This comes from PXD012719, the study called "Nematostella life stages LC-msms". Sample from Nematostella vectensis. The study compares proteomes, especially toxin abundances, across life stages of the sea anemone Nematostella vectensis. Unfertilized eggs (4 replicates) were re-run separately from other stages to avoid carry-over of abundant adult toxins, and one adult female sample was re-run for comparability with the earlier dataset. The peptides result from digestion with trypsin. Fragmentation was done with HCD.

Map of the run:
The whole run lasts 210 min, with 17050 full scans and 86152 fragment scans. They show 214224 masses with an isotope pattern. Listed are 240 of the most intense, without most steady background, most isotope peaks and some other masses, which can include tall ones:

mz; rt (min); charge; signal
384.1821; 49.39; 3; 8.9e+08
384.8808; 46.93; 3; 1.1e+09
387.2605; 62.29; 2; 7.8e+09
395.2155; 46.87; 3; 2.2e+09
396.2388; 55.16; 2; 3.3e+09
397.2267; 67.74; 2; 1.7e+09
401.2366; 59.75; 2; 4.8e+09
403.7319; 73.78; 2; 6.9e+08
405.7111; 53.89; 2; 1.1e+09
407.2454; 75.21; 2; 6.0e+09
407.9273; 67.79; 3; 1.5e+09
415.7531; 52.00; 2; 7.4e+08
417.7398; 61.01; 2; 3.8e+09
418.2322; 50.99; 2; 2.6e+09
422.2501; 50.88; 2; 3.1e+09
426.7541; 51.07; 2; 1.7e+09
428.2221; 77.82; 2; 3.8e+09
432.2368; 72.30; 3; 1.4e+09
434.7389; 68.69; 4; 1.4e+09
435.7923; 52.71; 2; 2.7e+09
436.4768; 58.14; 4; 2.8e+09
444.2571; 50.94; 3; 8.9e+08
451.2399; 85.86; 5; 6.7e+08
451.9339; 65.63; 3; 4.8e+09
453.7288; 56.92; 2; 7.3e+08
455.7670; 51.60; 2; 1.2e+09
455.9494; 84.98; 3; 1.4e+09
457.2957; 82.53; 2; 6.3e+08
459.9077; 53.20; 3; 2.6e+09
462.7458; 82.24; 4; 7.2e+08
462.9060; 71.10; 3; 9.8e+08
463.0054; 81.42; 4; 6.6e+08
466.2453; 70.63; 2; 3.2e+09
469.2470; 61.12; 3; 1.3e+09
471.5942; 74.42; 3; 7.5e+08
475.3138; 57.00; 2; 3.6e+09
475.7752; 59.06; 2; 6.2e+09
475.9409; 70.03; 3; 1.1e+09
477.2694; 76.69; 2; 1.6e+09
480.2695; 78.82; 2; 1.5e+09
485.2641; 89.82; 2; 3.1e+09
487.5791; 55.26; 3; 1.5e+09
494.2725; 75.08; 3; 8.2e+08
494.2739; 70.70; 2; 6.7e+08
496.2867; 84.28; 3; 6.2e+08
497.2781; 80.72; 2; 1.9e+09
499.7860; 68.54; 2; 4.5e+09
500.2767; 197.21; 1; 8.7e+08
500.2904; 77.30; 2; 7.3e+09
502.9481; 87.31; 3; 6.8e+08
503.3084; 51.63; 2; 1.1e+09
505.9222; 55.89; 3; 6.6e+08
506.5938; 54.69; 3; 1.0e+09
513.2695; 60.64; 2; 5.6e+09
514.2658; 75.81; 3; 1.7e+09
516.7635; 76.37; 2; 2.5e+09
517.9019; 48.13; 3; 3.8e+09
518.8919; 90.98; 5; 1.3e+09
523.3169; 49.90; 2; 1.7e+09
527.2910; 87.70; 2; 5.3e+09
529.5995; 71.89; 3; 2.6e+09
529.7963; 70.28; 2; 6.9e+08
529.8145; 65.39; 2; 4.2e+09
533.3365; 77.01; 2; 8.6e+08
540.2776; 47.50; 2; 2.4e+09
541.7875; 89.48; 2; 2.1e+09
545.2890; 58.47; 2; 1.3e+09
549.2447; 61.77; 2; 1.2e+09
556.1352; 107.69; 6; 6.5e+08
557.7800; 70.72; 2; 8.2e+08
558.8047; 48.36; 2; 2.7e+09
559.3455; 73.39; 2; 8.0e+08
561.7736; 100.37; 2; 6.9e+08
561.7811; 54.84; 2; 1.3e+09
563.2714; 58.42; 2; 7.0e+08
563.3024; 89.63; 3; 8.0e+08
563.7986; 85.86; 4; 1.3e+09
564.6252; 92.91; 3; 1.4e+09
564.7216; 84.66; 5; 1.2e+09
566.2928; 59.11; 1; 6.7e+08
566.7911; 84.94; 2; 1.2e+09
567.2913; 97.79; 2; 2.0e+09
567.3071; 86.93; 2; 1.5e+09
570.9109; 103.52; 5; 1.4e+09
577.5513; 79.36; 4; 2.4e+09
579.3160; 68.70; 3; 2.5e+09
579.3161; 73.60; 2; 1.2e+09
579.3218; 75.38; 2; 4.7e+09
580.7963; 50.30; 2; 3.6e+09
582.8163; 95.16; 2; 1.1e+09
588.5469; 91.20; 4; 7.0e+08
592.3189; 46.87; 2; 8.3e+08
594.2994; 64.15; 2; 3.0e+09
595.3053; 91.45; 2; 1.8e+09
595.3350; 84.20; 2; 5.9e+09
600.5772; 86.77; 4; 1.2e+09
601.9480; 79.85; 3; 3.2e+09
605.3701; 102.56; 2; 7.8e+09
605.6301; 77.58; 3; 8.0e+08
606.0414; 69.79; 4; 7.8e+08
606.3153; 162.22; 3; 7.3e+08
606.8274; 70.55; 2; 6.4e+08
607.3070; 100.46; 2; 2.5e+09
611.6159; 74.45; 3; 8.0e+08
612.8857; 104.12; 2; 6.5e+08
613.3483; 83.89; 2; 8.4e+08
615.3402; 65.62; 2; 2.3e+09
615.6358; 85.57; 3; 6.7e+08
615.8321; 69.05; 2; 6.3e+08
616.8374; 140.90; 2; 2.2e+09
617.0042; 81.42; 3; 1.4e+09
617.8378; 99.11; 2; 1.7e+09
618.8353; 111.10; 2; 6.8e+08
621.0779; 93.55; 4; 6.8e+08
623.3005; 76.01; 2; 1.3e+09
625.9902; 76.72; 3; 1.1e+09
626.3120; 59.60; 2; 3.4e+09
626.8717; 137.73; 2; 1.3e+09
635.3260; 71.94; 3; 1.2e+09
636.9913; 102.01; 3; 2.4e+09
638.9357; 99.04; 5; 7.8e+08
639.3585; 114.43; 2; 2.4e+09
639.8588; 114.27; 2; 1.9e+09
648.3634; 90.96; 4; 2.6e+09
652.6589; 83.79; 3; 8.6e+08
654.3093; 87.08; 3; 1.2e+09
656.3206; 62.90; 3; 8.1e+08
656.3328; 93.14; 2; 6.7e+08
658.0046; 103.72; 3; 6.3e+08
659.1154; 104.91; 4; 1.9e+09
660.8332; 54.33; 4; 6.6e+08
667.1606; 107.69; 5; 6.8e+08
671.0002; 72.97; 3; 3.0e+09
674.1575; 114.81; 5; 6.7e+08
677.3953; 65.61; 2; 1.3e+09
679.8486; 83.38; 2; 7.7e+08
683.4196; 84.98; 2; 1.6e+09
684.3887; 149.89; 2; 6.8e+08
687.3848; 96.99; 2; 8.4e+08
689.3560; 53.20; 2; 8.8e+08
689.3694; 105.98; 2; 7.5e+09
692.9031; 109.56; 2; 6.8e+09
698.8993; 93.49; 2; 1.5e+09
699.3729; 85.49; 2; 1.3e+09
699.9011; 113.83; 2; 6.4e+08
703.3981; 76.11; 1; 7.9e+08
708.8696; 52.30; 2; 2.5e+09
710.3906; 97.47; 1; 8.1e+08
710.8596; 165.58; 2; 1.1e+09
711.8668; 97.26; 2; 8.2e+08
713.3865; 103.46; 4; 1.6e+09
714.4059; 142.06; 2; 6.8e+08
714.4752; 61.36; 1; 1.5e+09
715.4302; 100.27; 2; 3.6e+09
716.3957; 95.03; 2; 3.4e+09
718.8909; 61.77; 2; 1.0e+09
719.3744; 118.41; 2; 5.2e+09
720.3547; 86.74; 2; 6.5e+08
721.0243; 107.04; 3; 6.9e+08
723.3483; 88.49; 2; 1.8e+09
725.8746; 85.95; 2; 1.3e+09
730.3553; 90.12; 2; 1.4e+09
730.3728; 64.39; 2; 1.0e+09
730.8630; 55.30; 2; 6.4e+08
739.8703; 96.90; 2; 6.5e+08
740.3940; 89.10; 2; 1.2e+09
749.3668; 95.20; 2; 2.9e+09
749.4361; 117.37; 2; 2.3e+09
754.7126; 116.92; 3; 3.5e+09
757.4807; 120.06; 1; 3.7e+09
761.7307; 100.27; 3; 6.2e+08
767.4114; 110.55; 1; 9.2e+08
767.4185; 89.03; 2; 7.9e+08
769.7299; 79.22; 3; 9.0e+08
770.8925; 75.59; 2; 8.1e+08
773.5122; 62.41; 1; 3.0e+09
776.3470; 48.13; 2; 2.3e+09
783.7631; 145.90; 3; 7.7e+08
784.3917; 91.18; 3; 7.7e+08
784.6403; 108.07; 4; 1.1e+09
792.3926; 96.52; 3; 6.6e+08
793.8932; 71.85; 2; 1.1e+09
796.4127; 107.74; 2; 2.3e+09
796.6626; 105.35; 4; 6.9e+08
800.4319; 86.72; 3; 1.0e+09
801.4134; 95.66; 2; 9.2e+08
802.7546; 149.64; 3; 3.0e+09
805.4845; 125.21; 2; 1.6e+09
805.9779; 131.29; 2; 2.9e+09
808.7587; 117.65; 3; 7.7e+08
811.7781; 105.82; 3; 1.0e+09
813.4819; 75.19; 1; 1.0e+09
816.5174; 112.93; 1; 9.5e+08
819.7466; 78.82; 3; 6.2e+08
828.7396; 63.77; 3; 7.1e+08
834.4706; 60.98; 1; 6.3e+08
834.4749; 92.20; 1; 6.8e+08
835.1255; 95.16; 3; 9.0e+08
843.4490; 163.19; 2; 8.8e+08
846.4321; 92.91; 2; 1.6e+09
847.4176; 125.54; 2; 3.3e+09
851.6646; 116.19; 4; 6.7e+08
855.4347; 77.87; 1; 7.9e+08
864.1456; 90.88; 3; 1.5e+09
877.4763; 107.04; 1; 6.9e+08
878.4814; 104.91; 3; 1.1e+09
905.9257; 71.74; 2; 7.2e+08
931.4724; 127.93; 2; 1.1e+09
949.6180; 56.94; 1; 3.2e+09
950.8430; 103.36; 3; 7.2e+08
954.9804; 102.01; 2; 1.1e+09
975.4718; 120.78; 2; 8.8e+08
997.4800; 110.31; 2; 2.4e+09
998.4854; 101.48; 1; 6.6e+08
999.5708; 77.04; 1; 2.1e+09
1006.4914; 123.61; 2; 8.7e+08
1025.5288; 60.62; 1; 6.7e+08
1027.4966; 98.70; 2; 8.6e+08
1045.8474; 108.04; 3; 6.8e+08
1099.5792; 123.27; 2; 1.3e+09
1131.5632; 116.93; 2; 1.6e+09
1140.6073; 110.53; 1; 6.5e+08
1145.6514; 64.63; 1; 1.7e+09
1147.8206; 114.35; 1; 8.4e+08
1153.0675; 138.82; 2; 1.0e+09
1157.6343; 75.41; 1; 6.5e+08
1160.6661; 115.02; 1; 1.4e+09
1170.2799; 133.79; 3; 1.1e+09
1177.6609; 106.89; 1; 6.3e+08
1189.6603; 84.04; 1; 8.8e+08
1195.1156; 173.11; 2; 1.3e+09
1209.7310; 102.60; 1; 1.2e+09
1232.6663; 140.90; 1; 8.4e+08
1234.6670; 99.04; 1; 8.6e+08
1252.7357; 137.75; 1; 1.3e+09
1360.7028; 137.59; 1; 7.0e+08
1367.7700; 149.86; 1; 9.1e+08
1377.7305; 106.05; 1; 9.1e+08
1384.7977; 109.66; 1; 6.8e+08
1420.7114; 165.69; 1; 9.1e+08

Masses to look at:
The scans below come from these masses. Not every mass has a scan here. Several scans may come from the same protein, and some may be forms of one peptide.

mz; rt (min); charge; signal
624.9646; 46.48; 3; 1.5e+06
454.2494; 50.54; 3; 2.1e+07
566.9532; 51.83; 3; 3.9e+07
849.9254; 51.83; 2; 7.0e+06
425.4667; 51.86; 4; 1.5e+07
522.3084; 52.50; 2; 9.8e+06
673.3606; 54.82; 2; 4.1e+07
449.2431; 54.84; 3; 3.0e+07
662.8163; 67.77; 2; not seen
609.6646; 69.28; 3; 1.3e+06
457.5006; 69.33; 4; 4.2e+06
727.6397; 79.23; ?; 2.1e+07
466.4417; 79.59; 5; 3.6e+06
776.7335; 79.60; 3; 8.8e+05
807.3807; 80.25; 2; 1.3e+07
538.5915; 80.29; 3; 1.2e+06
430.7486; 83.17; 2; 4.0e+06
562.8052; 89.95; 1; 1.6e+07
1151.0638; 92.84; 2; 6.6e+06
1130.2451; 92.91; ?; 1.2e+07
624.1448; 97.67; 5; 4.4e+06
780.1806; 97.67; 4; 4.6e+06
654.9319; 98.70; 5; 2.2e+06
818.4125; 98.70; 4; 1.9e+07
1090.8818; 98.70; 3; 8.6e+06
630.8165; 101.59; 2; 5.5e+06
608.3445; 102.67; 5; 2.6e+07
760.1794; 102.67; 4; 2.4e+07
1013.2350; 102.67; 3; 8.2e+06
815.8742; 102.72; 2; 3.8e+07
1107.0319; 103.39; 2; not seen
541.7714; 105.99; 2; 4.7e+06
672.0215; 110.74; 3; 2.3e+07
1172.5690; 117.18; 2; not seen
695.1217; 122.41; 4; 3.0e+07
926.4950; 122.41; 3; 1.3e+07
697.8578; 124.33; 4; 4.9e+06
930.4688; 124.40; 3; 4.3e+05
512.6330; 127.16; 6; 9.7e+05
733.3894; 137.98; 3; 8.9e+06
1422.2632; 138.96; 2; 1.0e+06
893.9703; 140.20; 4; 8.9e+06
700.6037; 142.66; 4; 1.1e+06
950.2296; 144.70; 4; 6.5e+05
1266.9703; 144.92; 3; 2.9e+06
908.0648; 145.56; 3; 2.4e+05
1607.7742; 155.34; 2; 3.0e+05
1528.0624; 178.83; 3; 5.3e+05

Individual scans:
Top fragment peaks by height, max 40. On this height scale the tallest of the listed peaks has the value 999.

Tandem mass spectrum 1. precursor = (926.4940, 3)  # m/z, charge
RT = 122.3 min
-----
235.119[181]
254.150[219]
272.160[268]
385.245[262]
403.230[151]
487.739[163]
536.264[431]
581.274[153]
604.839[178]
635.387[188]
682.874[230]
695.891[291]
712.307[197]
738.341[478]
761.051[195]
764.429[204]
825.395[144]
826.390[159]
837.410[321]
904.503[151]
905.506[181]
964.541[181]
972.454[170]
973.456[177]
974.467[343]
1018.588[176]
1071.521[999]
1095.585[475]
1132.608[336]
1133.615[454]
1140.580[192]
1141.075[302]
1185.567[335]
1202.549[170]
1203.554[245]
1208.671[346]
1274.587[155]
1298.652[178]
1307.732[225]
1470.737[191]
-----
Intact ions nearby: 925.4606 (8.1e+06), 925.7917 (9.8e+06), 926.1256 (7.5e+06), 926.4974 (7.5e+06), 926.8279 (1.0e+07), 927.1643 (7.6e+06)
Proposed peptide: ISALLHESLMLVTALNPHVGYDNAAK, 0.99
Assignments:
235.119	internal PH
254.150	b3-H2O
272.160	b3
385.245	b4
403.230	y4
487.739	y9^2
536.264	y10^2
604.839	b11^2
635.387	b6
695.891	b13-H2O^2
738.341	y7
764.429	b7
837.410	y8
964.541	b9
974.467	y9
1071.521	y10
1095.585	b10
1140.580	y21^2
1141.075	y21^2 iso1
1185.567	y11
1208.671	b11
1298.652	y12
1307.732	b12
1470.737	y14

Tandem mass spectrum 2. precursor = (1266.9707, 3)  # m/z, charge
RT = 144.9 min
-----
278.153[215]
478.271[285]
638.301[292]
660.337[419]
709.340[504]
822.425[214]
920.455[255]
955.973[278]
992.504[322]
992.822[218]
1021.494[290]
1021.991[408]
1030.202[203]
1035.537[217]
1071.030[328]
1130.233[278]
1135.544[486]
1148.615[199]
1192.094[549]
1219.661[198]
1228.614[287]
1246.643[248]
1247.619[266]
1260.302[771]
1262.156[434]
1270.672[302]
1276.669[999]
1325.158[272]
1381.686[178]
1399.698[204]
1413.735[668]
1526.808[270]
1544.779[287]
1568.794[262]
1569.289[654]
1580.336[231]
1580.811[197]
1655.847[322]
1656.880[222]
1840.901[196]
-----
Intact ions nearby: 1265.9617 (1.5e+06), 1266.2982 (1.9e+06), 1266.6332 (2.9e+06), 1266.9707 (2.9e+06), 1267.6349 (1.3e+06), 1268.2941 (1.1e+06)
Proposed peptide: LPFTSNPNKFEGLAAHDAMVELHGALNVIAC[Carbamidomethyl]SLMK at M+3, 0.90
Assignments:
278.153	y2
478.271	y4
638.301	y5
660.337	b6
709.340	y6
822.425	y7
920.455	b17^2
955.973	b18^2
1021.494	b19^2
1021.991	b19^2 iso1
1035.537	y9
1071.030	b20^2
1135.544	b21^2
1148.615	y10
1192.094	b22^2
1219.661	y11
1260.302	parent-NH3^3
1276.669	y12
1413.735	y13
1526.808	y14
1568.794	y29^2
1569.289	y29^2 iso1
1655.847	y15

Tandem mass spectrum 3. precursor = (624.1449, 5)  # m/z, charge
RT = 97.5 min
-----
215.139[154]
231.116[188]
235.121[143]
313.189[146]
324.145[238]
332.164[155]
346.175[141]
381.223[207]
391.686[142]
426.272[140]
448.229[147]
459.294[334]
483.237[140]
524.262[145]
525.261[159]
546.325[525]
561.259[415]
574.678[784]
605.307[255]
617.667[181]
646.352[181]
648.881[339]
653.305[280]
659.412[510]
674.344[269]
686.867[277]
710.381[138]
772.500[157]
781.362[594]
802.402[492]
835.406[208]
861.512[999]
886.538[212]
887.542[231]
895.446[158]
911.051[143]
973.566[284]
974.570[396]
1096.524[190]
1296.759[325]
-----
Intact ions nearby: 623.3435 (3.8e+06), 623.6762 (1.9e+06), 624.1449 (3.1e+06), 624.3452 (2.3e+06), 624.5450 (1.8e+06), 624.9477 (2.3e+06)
Proposed peptide: RPFC[Carbamidomethyl]LQYTVMVPSLKPLVLHIHNTPR, 0.90
Assignments:
332.164	internal TVM
426.272	internal PSLK
483.237	b7^2
561.259	b4
574.678	y15^3
646.352	a5
648.881	y11^2
674.344	b5
802.402	b6
861.512	y15^2
911.051	y16^2
1296.759	y11

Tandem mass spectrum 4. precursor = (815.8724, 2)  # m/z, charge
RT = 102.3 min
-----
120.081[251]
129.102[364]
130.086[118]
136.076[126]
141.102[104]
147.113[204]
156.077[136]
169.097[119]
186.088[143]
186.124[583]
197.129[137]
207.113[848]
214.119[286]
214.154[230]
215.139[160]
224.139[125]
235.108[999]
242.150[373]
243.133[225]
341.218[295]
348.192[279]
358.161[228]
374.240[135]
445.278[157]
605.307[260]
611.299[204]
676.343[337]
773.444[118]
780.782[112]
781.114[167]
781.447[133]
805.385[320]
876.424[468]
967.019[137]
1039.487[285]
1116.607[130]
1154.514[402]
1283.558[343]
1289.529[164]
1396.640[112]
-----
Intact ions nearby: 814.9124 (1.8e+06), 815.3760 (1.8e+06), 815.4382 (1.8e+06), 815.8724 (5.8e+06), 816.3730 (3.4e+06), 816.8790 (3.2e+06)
Proposed peptide: SFLEDYAEAC[Carbamidomethyl]ANLK, 0.99
Assignments:
120.081	F immonium
129.102	y1-H2O
130.086	y1-NH3
136.076	Y immonium
147.113	y1
186.088	internal AN
207.113	a2
215.139	internal LE-CO
235.108	b2
243.133	internal LE
348.192	b3
358.161	internal LED
374.240	y3
445.278	y4
605.307	y5
676.343	y6
805.385	y7
876.424	y8
1039.487	y9
1154.514	y10
1283.558	y11
1396.640	y12

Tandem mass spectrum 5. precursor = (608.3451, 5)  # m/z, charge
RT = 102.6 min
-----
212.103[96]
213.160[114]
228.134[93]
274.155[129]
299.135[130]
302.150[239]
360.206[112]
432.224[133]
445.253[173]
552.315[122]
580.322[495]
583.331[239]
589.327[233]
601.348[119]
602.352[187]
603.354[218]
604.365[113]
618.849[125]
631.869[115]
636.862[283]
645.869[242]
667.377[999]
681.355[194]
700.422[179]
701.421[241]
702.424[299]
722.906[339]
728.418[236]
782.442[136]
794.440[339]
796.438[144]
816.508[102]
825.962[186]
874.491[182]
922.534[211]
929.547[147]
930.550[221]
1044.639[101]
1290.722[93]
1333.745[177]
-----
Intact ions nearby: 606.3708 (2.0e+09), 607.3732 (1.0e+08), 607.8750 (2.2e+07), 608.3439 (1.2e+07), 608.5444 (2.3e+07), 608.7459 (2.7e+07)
Proposed peptide: VILHQHPPGPTIPGFLPNSLKLETYLR, 0.99
Assignments:
212.103	internal PN
213.160	b2
299.135	internal PNS
302.150	internal PGF
445.253	y11^3
552.315	y4
580.322	b11-H2O^2
583.331	y15^3
589.327	b11^2
618.849	y10^2
636.862	b12-H2O^2
645.869	b12^2
667.377	y11^2
681.355	y5
700.422	a6
722.906	b14^2
728.418	b6
794.440	y6
796.438	b15^2
825.962	y14^2
874.491	y15^2
1290.722	b12
1333.745	y11

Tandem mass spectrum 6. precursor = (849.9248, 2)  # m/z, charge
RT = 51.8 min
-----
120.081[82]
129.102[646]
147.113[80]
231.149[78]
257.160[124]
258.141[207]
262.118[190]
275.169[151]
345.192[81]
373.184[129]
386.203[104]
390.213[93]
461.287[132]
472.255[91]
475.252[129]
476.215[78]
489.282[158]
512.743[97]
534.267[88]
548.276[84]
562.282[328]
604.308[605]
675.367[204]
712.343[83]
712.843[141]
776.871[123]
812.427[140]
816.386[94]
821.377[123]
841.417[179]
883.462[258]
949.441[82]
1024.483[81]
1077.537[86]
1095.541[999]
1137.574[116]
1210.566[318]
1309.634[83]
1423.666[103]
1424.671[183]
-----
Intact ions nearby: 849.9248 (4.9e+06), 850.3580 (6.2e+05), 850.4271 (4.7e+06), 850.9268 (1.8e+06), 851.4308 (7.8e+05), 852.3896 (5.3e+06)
Proposed peptide: KFNVDPDAHLSAEQK, 0.99
Assignments:
120.081	F immonium
129.102	y1-H2O
147.113	y1
257.160	y2-H2O
258.141	y2-NH3
262.118	internal FN
275.169	y2
373.184	b3-NH3
386.203	y3-H2O
390.213	b3
461.287	a4
472.255	b4-NH3
475.252	y4
476.215	internal FNVD
489.282	b4
512.743	b9^2
534.267	internal PDAHL
548.276	y10^2
562.282	y5
604.308	b5
675.367	y6
712.343	y13^2
712.843	b13^2
776.871	b14^2
812.427	y7
816.386	b7
841.417	parent-NH3^2
883.462	y8
1024.483	b9
1077.537	y10-H2O
1095.541	y10
1137.574	b10
1210.566	y11
1309.634	y12
1423.666	y13
1424.671	b13

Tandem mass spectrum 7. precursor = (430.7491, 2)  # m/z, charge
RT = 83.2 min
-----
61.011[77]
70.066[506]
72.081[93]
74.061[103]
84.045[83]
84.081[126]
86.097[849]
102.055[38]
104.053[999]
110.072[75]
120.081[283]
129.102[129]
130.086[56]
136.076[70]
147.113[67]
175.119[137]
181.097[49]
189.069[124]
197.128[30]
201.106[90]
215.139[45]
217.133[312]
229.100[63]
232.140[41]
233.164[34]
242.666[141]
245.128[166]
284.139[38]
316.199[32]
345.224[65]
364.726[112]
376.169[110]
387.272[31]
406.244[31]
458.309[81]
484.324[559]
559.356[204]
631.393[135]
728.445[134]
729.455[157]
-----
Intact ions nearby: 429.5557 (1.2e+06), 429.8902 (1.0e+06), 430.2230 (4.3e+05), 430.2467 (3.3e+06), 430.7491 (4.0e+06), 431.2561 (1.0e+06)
Proposed peptide: MPFPVIR at M+1, 0.95
Assignments:
70.066	P immonium
72.081	V immonium
86.097	L/I immonium
104.053	M immonium
120.081	F immonium
175.119	y1
197.128	internal PV
201.106	a2
217.133	internal PF-CO
229.100	b2
242.666	y4^2
245.128	internal PF
316.199	y5^2
364.726	y6^2
376.169	b3
387.272	y3
484.324	y4
631.393	y5
728.445	y6
729.455	y6 iso1

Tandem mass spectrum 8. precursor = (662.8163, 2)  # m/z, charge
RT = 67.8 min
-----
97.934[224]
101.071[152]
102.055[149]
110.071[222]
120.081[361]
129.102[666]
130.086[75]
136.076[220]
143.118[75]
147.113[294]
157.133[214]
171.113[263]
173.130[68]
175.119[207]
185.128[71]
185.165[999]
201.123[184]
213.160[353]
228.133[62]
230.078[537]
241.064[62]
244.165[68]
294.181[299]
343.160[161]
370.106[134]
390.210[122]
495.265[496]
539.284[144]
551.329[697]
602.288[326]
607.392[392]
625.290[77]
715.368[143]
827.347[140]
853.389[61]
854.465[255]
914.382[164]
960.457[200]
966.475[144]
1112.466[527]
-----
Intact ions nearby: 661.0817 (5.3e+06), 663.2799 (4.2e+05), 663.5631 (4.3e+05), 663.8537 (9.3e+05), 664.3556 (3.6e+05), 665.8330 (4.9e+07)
Proposed peptide: IVGDSFEDVSEK, 0.90
Assignments:
102.055	E immonium
120.081	F immonium
129.102	y1-H2O
130.086	y1-NH3
147.113	y1
185.165	a2
213.160	b2
853.389	y7
1112.466	y10

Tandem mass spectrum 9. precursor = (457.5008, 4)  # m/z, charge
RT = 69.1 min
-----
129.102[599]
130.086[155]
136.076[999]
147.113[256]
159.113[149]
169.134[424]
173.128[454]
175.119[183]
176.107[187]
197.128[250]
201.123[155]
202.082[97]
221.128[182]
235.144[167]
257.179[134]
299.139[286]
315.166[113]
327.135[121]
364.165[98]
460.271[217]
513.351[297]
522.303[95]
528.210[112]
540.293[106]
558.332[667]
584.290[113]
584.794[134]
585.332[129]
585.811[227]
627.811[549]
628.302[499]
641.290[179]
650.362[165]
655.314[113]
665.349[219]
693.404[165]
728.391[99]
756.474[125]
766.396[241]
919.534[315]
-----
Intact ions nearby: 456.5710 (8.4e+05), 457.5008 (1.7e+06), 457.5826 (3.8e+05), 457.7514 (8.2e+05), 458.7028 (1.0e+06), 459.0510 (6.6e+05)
Proposed peptide: YYSNLAPVYKDLRPK, 0.99
Assignments:
129.102	y1-H2O
130.086	y1-NH3
136.076	Y immonium
147.113	y1
169.134	internal PV-CO
197.128	internal PV
202.082	internal SN
257.179	y4^2
299.139	a2
315.166	internal SNL
327.135	b2
460.271	y7^2
513.351	y4
528.210	b4
558.332	y9^2
585.332	y10-NH3^2
641.290	b5
756.474	y6
919.534	y7

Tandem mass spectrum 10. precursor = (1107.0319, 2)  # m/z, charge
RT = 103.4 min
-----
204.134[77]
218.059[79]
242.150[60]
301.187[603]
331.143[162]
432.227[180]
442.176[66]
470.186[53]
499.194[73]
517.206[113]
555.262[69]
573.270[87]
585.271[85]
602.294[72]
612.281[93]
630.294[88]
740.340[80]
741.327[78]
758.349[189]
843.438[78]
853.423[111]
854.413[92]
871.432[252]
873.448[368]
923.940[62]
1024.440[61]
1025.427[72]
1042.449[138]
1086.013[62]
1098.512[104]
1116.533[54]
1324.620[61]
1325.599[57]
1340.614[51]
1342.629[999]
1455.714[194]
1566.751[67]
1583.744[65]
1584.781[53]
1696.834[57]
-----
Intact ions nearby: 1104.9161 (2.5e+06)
Proposed peptide: C[Carbamidomethyl]GLGELQLPENEPGSSIMPGK, 0.99
Assignments:
204.134	y2
218.059	b2
242.150	internal LQ
301.187	y3
331.143	b3
432.227	y4
470.186	internal PENE
499.194	b5-H2O
517.206	b5
573.270	internal PGSSIM
602.294	a6
612.281	b6-H2O
630.294	b6
740.340	b7-H2O
741.327	b7-NH3
758.349	b7
843.438	a8
853.423	b8-H2O
854.413	b8-NH3
871.432	b8
873.448	y9
1098.512	parent-NH3^2
1116.533	y11
1324.620	y13-H2O
1325.599	y13-NH3
1340.614	b12
1342.629	y13
1455.714	y14
1566.751	y15-NH3

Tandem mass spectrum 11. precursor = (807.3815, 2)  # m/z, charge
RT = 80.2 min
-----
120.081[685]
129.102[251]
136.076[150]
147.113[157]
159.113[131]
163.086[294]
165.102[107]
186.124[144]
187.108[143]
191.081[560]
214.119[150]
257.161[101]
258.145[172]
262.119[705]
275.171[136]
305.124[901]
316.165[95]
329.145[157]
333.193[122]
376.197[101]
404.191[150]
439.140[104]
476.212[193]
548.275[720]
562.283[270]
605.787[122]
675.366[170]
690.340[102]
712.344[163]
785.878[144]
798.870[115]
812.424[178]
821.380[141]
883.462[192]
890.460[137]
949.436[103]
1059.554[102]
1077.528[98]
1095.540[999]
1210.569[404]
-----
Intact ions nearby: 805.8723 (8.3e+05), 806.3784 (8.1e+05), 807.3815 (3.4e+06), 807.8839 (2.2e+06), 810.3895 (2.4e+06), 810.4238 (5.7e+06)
Against scan 6, this peptide measures about 85.09 Da lighter. Recurring here: scan 6's y2, y5, y6, y7, y8, y10, y10^2 and y13^2. Moved by the same mass: that scan's b3 to 305.124 (b2 here), b4 to 404.191 (b3 here).
Proposed peptide: [Carbamyl]-FNVDPDAHLSAEQK, 0.90
Assignments:
120.081	F immonium
129.102	y1-H2O
147.113	y1
163.086	a1
186.124	internal NV-CO
191.081	b1
214.119	internal NV
257.161	y2-H2O
258.145	y2-NH3
275.171	y2
305.124	b2
329.145	internal NVD
376.197	a3
404.191	b3
548.275	y10^2
562.283	y5
675.366	y6
712.344	y13^2
798.870	parent-NH3^2
812.424	y7
883.462	y8
1077.528	y10-H2O
1095.540	y10

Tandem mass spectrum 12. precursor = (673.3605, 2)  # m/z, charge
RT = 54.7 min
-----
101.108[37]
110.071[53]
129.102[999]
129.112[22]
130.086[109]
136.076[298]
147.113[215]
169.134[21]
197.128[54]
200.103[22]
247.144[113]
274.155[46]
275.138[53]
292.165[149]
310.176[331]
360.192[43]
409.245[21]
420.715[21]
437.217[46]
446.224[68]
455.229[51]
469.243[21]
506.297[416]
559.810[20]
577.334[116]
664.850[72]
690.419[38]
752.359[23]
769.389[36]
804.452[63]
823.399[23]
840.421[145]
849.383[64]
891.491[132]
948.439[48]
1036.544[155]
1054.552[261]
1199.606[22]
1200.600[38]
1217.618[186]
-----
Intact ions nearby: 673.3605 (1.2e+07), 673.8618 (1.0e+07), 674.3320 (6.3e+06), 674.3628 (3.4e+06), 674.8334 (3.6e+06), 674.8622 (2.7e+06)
Proposed peptide: KYYSNLAPVYK, 0.99
Assignments:
101.108	a1
129.102	y1-H2O
130.086	y1-NH3
136.076	Y immonium
147.113	y1
169.134	internal PV-CO
197.128	internal PV
274.155	b2-H2O
275.138	b2-NH3
292.165	b2
310.176	y2
360.192	internal PVY
409.245	y3
420.715	b7^2
437.217	b3-H2O
455.229	b3
469.243	b8^2
506.297	y4
577.334	y5
664.850	parent-NH3^2
690.419	y6
752.359	b6-NH3
769.389	b6
804.452	y7
823.399	b7-NH3
840.421	b7
891.491	y8
1036.544	b9
1054.552	y9
1199.606	b10
1200.600	y10-NH3
1217.618	y10

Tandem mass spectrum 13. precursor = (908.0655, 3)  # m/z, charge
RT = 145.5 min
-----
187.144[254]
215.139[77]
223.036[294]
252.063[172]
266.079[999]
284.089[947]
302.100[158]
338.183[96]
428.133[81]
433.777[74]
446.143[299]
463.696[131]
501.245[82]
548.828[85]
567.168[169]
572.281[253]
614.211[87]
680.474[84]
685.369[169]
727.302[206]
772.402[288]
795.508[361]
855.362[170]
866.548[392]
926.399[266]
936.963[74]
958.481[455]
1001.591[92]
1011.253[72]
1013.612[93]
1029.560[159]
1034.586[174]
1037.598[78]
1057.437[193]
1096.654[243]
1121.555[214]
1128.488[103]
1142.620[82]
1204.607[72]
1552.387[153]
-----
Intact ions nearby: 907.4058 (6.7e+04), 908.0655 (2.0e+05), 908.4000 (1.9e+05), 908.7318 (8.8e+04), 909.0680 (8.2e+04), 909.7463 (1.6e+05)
Proposed peptide: [Carbamyl]-AMC[Carbamidomethyl]HAIQAMAEENTYWSLAYYR, 0.60; something else, 0.40
Assignments:
338.183	y2
463.696	b8^2
501.245	y3
572.281	y4
614.211	b5
685.369	y5
727.302	b6
772.402	y6
855.362	b7
926.399	b8
958.481	y7
1057.437	b9
1121.555	y8
1128.488	b10

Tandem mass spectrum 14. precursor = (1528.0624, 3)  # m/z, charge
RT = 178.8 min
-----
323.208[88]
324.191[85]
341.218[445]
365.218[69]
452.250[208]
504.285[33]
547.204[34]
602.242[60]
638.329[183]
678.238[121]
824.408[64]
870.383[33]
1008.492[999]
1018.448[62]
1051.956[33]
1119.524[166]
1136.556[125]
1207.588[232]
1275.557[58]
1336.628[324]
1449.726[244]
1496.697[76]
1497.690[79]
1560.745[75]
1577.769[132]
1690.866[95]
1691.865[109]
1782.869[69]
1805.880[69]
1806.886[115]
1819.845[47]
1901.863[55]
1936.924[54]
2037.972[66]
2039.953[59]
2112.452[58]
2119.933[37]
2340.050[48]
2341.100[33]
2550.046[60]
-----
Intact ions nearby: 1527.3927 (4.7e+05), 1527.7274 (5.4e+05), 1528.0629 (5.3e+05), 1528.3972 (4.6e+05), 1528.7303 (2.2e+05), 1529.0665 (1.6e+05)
Proposed peptide: not identified

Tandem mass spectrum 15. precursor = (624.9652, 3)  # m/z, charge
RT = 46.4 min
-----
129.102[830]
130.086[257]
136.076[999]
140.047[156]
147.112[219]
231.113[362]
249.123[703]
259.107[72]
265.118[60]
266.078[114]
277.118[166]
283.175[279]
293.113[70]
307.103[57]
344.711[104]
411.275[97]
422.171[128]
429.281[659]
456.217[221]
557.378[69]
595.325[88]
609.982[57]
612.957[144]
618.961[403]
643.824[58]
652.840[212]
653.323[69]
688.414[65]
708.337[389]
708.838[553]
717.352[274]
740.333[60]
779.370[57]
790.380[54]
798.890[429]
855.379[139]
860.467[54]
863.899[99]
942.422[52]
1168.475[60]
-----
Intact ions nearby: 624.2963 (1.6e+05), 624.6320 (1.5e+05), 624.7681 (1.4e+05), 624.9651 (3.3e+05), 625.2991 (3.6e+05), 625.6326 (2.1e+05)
Proposed peptide: not identified

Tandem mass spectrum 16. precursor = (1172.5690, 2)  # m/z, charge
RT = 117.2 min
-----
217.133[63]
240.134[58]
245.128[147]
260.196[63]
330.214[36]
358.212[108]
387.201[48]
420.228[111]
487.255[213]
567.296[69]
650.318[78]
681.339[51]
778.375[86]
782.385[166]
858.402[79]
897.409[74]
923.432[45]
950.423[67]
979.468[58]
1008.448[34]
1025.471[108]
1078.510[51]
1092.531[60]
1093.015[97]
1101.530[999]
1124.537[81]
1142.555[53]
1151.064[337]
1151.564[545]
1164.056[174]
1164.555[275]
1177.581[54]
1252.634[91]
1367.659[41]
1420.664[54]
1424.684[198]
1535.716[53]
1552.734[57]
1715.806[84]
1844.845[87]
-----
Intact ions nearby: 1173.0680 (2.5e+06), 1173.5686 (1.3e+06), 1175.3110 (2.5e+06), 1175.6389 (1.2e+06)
Proposed peptide: [Carbamyl]-VPFIEYQGDKVQDTNFC[Carbamidomethyl]IK, 0.90
Assignments:
217.133	internal PF-CO
240.134	b2
245.128	internal PF
260.196	y2
358.212	internal PFI
387.201	b3
420.228	y3
487.255	internal PFIE
567.296	y4
650.318	internal PFIEY
681.339	y5
778.375	internal PFIEYQ
782.385	y6
858.402	y14^2
897.409	y7
979.468	y16^2
1008.448	y8-NH3
1025.471	y8
1092.531	y18-H2O^2
1093.015	y18-NH3^2
1101.530	y18^2
1124.537	y9
1164.056	parent-NH3^2
1164.555	parent-NH3^2 iso1
1252.634	y10
1367.659	y11
1424.684	y12
1535.716	y13-NH3
1552.734	y13
1715.806	y14
1844.845	y15

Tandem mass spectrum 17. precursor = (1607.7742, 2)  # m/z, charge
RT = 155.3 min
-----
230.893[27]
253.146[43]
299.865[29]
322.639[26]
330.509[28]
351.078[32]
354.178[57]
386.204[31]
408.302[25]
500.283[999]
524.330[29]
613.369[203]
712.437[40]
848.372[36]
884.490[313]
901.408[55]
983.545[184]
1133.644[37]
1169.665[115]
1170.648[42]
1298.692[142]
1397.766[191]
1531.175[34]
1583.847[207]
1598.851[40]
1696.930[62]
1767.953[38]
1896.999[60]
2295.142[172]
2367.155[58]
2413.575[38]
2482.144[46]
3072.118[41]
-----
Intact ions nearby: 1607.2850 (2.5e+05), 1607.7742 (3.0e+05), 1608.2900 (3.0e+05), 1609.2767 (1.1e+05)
Proposed peptide: TLGC[Carbamidomethyl]TSLDAPDDAEALWVESVVGDVLPQQK at M+1, 0.90
Assignments:
354.178	internal PQQ
386.204	y3-NH3
500.283	y4
613.369	y5
712.437	y6
848.372	b8
884.490	y8
901.408	b9-H2O
983.545	y9
1169.665	y11
1298.692	y12
1397.766	y13
1583.847	y14
1696.930	y15
1767.953	y16
1896.999	y17
2295.142	y21

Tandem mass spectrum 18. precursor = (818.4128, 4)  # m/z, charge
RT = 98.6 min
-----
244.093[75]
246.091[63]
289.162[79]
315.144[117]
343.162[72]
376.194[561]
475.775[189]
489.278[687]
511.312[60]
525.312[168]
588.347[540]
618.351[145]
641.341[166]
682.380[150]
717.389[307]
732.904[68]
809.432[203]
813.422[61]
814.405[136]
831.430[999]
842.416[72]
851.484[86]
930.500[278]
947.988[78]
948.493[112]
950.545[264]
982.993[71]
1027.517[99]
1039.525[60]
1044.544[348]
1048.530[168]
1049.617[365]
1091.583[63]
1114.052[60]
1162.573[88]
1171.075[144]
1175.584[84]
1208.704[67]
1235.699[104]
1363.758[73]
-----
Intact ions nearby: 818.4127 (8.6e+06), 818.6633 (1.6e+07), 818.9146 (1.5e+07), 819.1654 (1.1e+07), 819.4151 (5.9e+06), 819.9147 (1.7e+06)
Proposed peptide: LKDHFPLVVWQTGSGTQSNMNVNEVISNR, 0.99
Assignments:
244.093	internal NE
246.091	internal NM
289.162	y2
315.144	internal WQ
343.162	internal VNE
376.194	y3
475.775	b8^2
489.278	y4
525.312	b9^2
588.347	y5
618.351	b10^2
641.341	b5
682.380	b11^2
717.389	y6
732.904	b12^2
813.422	y7-H2O
814.405	y7-NH3
831.430	y7
851.484	b7
930.500	y8
947.988	b17^2
948.493	b17^2 iso1
950.545	b8
982.993	b18-NH3^2
1027.517	y9-NH3
1039.525	b19-H2O^2
1044.544	y9
1048.530	b19^2
1049.617	b9
1114.052	b20^2
1171.075	b21^2
1175.584	y10
1235.699	b10
1363.758	b11

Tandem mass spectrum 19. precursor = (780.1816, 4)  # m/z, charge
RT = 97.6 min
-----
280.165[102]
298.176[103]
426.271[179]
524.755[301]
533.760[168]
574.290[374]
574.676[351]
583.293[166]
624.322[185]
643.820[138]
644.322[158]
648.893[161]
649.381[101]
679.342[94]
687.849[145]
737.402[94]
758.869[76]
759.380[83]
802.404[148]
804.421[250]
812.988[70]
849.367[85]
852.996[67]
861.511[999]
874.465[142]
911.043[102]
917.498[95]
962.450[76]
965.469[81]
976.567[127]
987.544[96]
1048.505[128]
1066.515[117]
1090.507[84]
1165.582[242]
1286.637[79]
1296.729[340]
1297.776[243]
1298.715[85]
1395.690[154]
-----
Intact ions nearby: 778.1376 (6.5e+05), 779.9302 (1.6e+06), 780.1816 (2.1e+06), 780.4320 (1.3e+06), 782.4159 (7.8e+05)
Proposed peptide: RPFC[Carbamidomethyl]LQYTVMVPSLKPLVLHIHNTPR at M+1, 0.90
Assignments:
280.165	internal PSL-H2O
298.176	internal PSL
426.271	internal PSLK
524.755	b8-H2O^2
533.760	b8^2
574.290	b9-H2O^2
574.676	y15^3
583.293	b9^2
624.322	y5
737.402	y6
802.404	b6
812.988	y14^2
852.996	y15-NH3^2
861.511	y15^2
874.465	y7
911.043	y16^2
965.469	b7
976.567	y17^2
987.544	y8
1048.505	b8-H2O
1066.515	b8
1165.582	b9
1395.690	b11

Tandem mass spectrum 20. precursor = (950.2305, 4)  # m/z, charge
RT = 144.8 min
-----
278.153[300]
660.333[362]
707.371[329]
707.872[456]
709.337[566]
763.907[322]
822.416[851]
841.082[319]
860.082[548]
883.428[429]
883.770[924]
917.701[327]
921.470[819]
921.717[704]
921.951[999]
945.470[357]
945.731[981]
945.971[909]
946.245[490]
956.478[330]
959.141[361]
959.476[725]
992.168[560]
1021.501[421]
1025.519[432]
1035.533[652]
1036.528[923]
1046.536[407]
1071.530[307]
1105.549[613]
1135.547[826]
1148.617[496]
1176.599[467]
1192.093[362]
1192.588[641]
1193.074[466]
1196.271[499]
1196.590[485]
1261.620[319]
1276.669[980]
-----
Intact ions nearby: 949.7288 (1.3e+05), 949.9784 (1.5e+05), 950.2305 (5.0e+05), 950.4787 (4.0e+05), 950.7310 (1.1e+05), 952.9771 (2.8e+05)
Proposed peptide: LPFTSNPNKFEGLAAHDAMVELHGALNVIAC[Carbamidomethyl]SLMK at M+2, 0.70; LPFTSNPN[Deamidated]KFEGLAAHDAMVELHGALNVIAC[Carbamidomethyl]SLMK at M+1, 0.15; something else, 0.15
Either deamidation, or the instrument picked a heavier isotope.
Assignments (first sequence):
278.153	y2
660.333	b6
707.371	y13^2
707.872	y13^2 iso1
709.337	y6
763.907	y14^2
822.416	y7
841.082	y24^3
883.428	b25^3
883.770	b25^3 iso1
945.470	parent-NH3^4
959.141	b27^3
959.476	b27^3 iso1
992.168	b28^3
1021.501	b19^2
1035.533	y9
1036.528	y19^2
1135.547	b21^2
1148.617	y10
1192.093	b22^2
1192.588	b22^2 iso1
1276.669	y12

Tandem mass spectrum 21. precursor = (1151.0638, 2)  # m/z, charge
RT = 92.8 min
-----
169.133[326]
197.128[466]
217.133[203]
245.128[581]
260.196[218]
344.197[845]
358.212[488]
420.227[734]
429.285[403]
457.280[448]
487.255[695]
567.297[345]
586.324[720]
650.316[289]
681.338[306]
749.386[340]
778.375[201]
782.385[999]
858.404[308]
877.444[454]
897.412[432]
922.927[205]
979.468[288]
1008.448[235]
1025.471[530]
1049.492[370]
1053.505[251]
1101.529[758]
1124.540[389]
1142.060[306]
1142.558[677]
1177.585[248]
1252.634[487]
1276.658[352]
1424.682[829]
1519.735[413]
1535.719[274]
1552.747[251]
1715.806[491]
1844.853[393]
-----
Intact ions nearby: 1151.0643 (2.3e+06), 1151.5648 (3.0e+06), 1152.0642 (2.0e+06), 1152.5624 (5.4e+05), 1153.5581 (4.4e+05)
Relative to scan 16, the neutral mass is about 43.01 Da lighter. Recurring here: that scan's y10, y12, y13, y14, y14^2, y15, y16^2 and y18^2. Shifted by that mass: scan 16's b2 to 197.128, b3 to 344.197.
Proposed peptide: VPFIEYQGDKVQDTNFC[Carbamidomethyl]IK, 0.99
Assignments:
169.133	a2
197.128	b2
217.133	internal PF-CO
245.128	internal PF
260.196	y2
344.197	b3
358.212	internal PFI
420.227	y3
429.285	a4
457.280	b4
487.255	internal PFIE
567.297	y4
586.324	b5
650.316	internal PFIEY
681.338	y5
749.386	b6
778.375	internal PFIEYQ
782.385	y6
858.404	y14^2
877.444	b7
897.412	y7
922.927	y15^2
979.468	y16^2
1008.448	y8-NH3
1025.471	y8
1049.492	b9
1101.529	y18^2
1124.540	y9
1142.060	parent-H2O^2
1142.558	parent-NH3^2
1177.585	b10
1252.634	y10
1276.658	b11
1424.682	y12
1519.735	b13
1535.719	y13-NH3
1552.747	y13
1715.806	y14
1844.853	y15

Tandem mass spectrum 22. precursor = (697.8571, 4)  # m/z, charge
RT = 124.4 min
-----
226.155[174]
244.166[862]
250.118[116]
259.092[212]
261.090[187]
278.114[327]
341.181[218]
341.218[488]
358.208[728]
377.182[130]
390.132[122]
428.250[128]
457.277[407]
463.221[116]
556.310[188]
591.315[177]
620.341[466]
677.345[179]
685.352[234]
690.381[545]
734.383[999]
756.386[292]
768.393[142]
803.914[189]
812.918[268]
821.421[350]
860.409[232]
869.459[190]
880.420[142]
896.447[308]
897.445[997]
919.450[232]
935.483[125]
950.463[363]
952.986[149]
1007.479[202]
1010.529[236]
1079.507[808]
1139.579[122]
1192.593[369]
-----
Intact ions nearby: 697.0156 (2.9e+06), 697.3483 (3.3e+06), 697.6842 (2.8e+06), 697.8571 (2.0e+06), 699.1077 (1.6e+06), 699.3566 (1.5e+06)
Proposed peptide: AKEFLDLGHNDLISALMYAEGASPPK at M+1, 0.90
Assignments:
226.155	y2-H2O
244.166	y2
341.218	y3
428.250	y4
556.310	y6
677.345	b12^2
685.352	y7
756.386	y8
768.393	b14-H2O^2
803.914	b15-H2O^2
812.918	b15^2
869.459	b16^2
919.450	y9

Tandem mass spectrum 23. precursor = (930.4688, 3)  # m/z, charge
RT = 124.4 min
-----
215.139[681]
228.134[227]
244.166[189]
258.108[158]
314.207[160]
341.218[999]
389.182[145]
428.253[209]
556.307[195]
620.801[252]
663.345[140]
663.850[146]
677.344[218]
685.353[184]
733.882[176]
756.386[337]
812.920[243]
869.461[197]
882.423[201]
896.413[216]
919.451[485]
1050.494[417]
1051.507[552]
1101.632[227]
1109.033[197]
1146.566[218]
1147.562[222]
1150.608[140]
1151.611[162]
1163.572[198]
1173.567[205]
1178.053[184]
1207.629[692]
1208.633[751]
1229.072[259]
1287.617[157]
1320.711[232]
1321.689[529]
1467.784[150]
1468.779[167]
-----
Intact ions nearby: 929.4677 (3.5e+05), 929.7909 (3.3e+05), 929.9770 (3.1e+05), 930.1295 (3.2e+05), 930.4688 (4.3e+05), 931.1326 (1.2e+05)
Proposed peptide: AKEFLDLGHNDLISALMYAEGASPPK at M+2, 0.90
Assignments:
244.166	y2
258.108	internal AEG
314.207	internal LIS
341.218	y3
428.253	y4
556.307	y6
620.801	b11^2
677.344	b12^2
685.353	y7
733.882	b13^2
756.386	y8
812.920	b15^2
869.461	b16^2
919.451	y9
1050.494	y10
1163.572	y11

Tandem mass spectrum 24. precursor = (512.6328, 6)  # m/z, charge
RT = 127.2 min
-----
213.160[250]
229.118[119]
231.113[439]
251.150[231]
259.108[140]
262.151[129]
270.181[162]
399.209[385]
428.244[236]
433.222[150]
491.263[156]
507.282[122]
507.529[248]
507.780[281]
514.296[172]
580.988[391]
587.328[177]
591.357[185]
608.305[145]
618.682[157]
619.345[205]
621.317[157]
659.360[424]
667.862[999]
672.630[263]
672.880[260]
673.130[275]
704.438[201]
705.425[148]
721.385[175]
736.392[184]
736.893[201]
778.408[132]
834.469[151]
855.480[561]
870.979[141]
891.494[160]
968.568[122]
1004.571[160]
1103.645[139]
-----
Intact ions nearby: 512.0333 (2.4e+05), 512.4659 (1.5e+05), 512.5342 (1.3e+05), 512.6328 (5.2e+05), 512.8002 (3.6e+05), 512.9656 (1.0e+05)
Proposed peptide: no peptide assigned

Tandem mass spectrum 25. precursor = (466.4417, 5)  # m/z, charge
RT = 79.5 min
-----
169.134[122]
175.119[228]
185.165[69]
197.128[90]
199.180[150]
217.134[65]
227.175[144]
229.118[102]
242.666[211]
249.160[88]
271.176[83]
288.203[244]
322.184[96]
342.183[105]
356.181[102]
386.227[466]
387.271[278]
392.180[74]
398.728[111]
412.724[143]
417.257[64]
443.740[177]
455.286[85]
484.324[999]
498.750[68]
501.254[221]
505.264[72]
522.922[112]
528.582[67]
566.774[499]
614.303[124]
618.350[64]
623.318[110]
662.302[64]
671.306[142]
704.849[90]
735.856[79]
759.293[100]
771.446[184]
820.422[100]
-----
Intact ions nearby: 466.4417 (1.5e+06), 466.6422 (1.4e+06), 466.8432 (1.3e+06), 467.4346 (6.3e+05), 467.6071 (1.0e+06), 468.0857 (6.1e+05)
Proposed peptide: SKHNFPIGDESEKMPFPVIR, 0.90
Assignments:
169.134	internal PV-CO
175.119	y1
197.128	internal PV
242.666	y4^2
271.176	y2-NH3
288.203	y2
342.183	internal PFP
356.181	b6^2
387.271	y3
412.724	b7^2
484.324	y4
498.750	b9^2
614.303	b5
662.302	b12-H2O^2
671.306	b12^2

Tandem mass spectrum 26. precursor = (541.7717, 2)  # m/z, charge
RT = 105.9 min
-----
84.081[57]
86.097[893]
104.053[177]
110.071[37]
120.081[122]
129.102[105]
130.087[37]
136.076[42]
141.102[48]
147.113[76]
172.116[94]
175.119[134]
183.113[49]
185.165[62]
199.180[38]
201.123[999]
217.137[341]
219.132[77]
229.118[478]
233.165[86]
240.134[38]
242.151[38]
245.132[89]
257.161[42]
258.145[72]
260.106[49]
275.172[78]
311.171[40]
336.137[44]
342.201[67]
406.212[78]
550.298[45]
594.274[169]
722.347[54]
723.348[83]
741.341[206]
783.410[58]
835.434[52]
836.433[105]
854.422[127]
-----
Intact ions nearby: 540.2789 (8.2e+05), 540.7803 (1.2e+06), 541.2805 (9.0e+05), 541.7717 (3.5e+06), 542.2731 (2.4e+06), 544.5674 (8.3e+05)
Proposed peptide: DILFGMMQK, 0.99
Assignments:
84.081	K-NH3 immonium
86.097	L/I immonium
104.053	M immonium
120.081	F immonium
129.102	y1-H2O
130.087	y1-NH3
147.113	y1
201.123	a2
229.118	b2
257.161	y2-H2O
258.145	y2-NH3
260.106	internal MQ
275.172	y2
336.137	internal FGM
342.201	b3
406.212	y3
594.274	y5
741.341	y6
854.422	y7

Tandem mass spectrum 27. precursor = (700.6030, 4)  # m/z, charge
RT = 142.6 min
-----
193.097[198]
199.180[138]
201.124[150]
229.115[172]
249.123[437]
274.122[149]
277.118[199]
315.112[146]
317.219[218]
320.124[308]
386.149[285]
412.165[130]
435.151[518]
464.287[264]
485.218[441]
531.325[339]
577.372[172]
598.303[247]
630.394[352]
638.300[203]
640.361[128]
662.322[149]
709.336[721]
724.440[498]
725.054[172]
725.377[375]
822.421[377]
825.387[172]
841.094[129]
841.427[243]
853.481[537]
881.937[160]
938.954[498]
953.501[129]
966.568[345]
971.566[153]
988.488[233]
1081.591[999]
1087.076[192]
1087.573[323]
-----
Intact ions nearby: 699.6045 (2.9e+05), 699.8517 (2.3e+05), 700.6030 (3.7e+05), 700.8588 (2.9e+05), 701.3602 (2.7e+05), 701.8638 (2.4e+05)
Proposed peptide: FEGLAAHDAMVELHGALNVIAC[Carbamidomethyl]SLMK at M+2, 0.90
Assignments:
249.123	a2
277.118	b2
638.300	y5
709.336	y6
822.421	y7
825.387	b16^2
841.094	y24^3
841.427	y24^3 iso1
881.937	b17^2
938.954	b18^2
988.488	b19^2

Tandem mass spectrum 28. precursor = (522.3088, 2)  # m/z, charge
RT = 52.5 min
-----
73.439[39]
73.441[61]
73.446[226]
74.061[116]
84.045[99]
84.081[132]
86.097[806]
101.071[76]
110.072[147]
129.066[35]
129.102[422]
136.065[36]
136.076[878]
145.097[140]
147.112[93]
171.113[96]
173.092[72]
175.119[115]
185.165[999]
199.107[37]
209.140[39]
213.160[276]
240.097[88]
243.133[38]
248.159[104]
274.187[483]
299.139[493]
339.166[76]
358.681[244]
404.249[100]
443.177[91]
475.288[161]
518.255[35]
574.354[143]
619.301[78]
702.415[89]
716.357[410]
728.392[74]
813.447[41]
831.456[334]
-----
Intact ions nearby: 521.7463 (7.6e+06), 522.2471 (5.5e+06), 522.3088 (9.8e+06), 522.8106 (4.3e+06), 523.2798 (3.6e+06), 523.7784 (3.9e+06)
Proposed peptide: VIEQVAGVTK, 0.99
Assignments:
74.061	T immonium
84.045	E-H2O immonium
84.081	K-NH3 immonium
86.097	L/I immonium
101.071	Q immonium
129.102	y1-H2O
147.112	y1
185.165	a2
213.160	b2
248.159	y2
404.249	y4
475.288	y5
574.354	y6
702.415	y7
813.447	y8-H2O
831.456	y8

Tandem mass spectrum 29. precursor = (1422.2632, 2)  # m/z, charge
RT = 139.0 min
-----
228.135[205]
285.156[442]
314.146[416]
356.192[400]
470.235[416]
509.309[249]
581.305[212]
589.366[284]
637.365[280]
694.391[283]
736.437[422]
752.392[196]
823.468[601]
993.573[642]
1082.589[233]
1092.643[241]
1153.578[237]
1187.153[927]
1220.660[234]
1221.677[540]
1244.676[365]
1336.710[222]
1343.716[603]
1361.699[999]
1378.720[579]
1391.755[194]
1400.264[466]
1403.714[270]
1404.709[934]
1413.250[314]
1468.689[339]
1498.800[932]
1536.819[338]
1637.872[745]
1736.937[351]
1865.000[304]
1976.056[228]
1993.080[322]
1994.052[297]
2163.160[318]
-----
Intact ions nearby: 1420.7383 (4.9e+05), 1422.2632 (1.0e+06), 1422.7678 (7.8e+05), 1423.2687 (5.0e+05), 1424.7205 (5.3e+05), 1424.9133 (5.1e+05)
Proposed peptide: none found

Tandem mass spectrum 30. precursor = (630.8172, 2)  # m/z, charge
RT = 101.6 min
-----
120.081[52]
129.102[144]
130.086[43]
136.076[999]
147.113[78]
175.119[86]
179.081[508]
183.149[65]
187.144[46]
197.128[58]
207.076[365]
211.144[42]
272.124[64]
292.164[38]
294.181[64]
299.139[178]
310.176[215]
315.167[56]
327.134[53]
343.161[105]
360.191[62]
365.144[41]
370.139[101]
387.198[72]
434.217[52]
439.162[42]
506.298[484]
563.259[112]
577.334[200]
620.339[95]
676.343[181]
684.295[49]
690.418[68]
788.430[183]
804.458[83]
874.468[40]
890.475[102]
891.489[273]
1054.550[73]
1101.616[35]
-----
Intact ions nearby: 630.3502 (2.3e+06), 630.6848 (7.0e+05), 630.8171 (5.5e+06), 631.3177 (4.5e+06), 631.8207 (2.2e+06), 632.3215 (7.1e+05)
Against scan 12, this peptide measures about 85.09 Da lighter. The peaks in common include that scan's y1, y2, y4, y5, y6, y7, y8 and y9. Moved by the same mass: scan 12's b2 to 207.076 (b1 here), b3 to 370.139 (b2 here), b6 to 684.295 (b5 here).
Proposed peptide: [Carbamyl]-YYSNLAPVYK, 0.90
Assignments:
129.102	y1-H2O
130.086	y1-NH3
136.076	Y immonium
147.113	y1
179.081	a1
197.128	internal PV
207.076	b1
292.164	y2-H2O
310.176	y2
315.167	internal SNL
360.191	internal PVY
365.144	internal YSN
370.139	b2
439.162	b3-H2O
506.298	y4
577.334	y5
684.295	b5
690.418	y6
804.458	y7
874.468	y8-NH3
891.489	y8
1054.550	y9

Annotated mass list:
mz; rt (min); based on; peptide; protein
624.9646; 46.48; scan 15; not assigned; -
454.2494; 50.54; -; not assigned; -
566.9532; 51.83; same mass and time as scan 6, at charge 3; KFNVDPDAHLSAEQK; Failed axon connections homolog (A7RZI7)
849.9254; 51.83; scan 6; KFNVDPDAHLSAEQK; Failed axon connections homolog (A7RZI7)
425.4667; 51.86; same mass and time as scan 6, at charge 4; KFNVDPDAHLSAEQK; Failed axon connections homolog (A7RZI7)
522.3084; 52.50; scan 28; VIEQVAGVTK; CS domain-containing protein (A7SHP9)
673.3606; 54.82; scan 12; KYYSNLAPVYK; Failed axon connections homolog (A7RZI7)
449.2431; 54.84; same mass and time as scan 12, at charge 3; KYYSNLAPVYK; Failed axon connections homolog (A7RZI7)
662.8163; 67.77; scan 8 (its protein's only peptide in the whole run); IVGDSFEDVSEK; Flavin-containing monooxygenase (A7SGU0) (rests on one peptide)
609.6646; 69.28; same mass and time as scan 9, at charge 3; YYSNLAPVYKDLRPK; Failed axon connections homolog (A7RZI7)
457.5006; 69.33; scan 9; YYSNLAPVYKDLRPK; Failed axon connections homolog (A7RZI7)
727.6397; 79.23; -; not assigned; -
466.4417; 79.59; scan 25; SKHNFPIGDESEKMPFPVIR; fumarate hydratase (A7SYK1)
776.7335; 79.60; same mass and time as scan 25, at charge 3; SKHNFPIGDESEKMPFPVIR; fumarate hydratase (A7SYK1)
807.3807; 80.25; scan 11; [Carbamyl]-FNVDPDAHLSAEQK; Failed axon connections homolog (A7RZI7)
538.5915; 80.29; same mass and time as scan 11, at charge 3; [Carbamyl]-FNVDPDAHLSAEQK; Failed axon connections homolog (A7RZI7)
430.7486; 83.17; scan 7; MPFPVIR at M+1; fumarate hydratase (A7SYK1)
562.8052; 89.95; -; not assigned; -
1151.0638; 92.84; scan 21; VPFIEYQGDKVQDTNFC[Carbamidomethyl]IK; Failed axon connections homolog (A7RZI7)
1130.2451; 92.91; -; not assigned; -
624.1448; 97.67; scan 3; RPFC[Carbamidomethyl]LQYTVMVPSLKPLVLHIHNTPR; CS domain-containing protein (A7SHP9)
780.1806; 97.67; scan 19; RPFC[Carbamidomethyl]LQYTVMVPSLKPLVLHIHNTPR at M+1; CS domain-containing protein (A7SHP9)
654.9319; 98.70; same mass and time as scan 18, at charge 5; LKDHFPLVVWQTGSGTQSNMNVNEVISNR; fumarate hydratase (A7SYK1)
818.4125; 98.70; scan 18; LKDHFPLVVWQTGSGTQSNMNVNEVISNR; fumarate hydratase (A7SYK1)
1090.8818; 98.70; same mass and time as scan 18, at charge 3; LKDHFPLVVWQTGSGTQSNMNVNEVISNR; fumarate hydratase (A7SYK1)
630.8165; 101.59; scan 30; [Carbamyl]-YYSNLAPVYK; Failed axon connections homolog (A7RZI7)
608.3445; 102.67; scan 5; VILHQHPPGPTIPGFLPNSLKLETYLR; Failed axon connections homolog (A7RZI7)
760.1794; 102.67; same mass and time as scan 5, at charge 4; VILHQHPPGPTIPGFLPNSLKLETYLR; Failed axon connections homolog (A7RZI7)
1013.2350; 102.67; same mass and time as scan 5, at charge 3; VILHQHPPGPTIPGFLPNSLKLETYLR; Failed axon connections homolog (A7RZI7)
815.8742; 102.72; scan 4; SFLEDYAEAC[Carbamidomethyl]ANLK; CS domain-containing protein (A7SHP9)
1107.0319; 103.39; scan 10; C[Carbamidomethyl]GLGELQLPENEPGSSIMPGK; fumarate hydratase (A7SYK1)
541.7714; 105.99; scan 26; DILFGMMQK; CS domain-containing protein (A7SHP9)
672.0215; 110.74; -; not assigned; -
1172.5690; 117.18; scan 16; [Carbamyl]-VPFIEYQGDKVQDTNFC[Carbamidomethyl]IK; Failed axon connections homolog (A7RZI7)
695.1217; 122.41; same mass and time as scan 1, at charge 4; ISALLHESLMLVTALNPHVGYDNAAK; fumarate hydratase (A7SYK1)
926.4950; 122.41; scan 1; ISALLHESLMLVTALNPHVGYDNAAK; fumarate hydratase (A7SYK1)
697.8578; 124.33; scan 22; AKEFLDLGHNDLISALMYAEGASPPK at M+1; CS domain-containing protein (A7SHP9)
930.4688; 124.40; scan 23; AKEFLDLGHNDLISALMYAEGASPPK at M+2; CS domain-containing protein (A7SHP9)
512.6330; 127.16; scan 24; not assigned; -
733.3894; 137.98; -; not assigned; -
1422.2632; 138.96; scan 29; not assigned; -
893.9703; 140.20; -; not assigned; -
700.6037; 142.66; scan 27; FEGLAAHDAMVELHGALNVIAC[Carbamidomethyl]SLMK at M+2; fumarate hydratase (A7SYK1)
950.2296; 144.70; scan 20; LPFTSNPNKFEGLAAHDAMVELHGALNVIAC[Carbamidomethyl]SLMK at M+2 (uncertain); fumarate hydratase (A7SYK1)
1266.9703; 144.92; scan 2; LPFTSNPNKFEGLAAHDAMVELHGALNVIAC[Carbamidomethyl]SLMK at M+3; fumarate hydratase (A7SYK1)
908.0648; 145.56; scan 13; [Carbamyl]-AMC[Carbamidomethyl]HAIQAMAEENTYWSLAYYR (uncertain); Failed axon connections homolog (A7RZI7), if the peptide is right
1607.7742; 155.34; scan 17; TLGC[Carbamidomethyl]TSLDAPDDAEALWVESVVGDVLPQQK at M+1; CS domain-containing protein (A7SHP9)
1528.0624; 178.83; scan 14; not assigned; -

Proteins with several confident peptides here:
- Scans 1, 2, 7, 10, 18, 20, 25 and 27: 7 peptides of fumarate hydratase (NEMVEDRAFT_v1g237597, A7SYK1). These scans cover residues 63-82, 120-148, 291-325, 339-359 and 433-458 of its 498 residues.
- Scans 3, 4, 17, 19, 22, 23, 26 and 28: 6 peptides of CS domain-containing protein (NEMVEDRAFT_v1g245344, A7SHP9). These scans cover residues 130-139, 142-167, 455-468, 513-542, 556-564 and 645-670 of its 815 residues.
- Scans 5, 6, 9, 11, 12, 16, 21 and 30: 7 peptides of Failed axon connections homolog (NEMVEDRAFT_v1g98829, A7RZI7). These scans cover residues 1-27, 48-66, 71-85 and 117-132 of its 230 residues. Scan 13 may belong here too.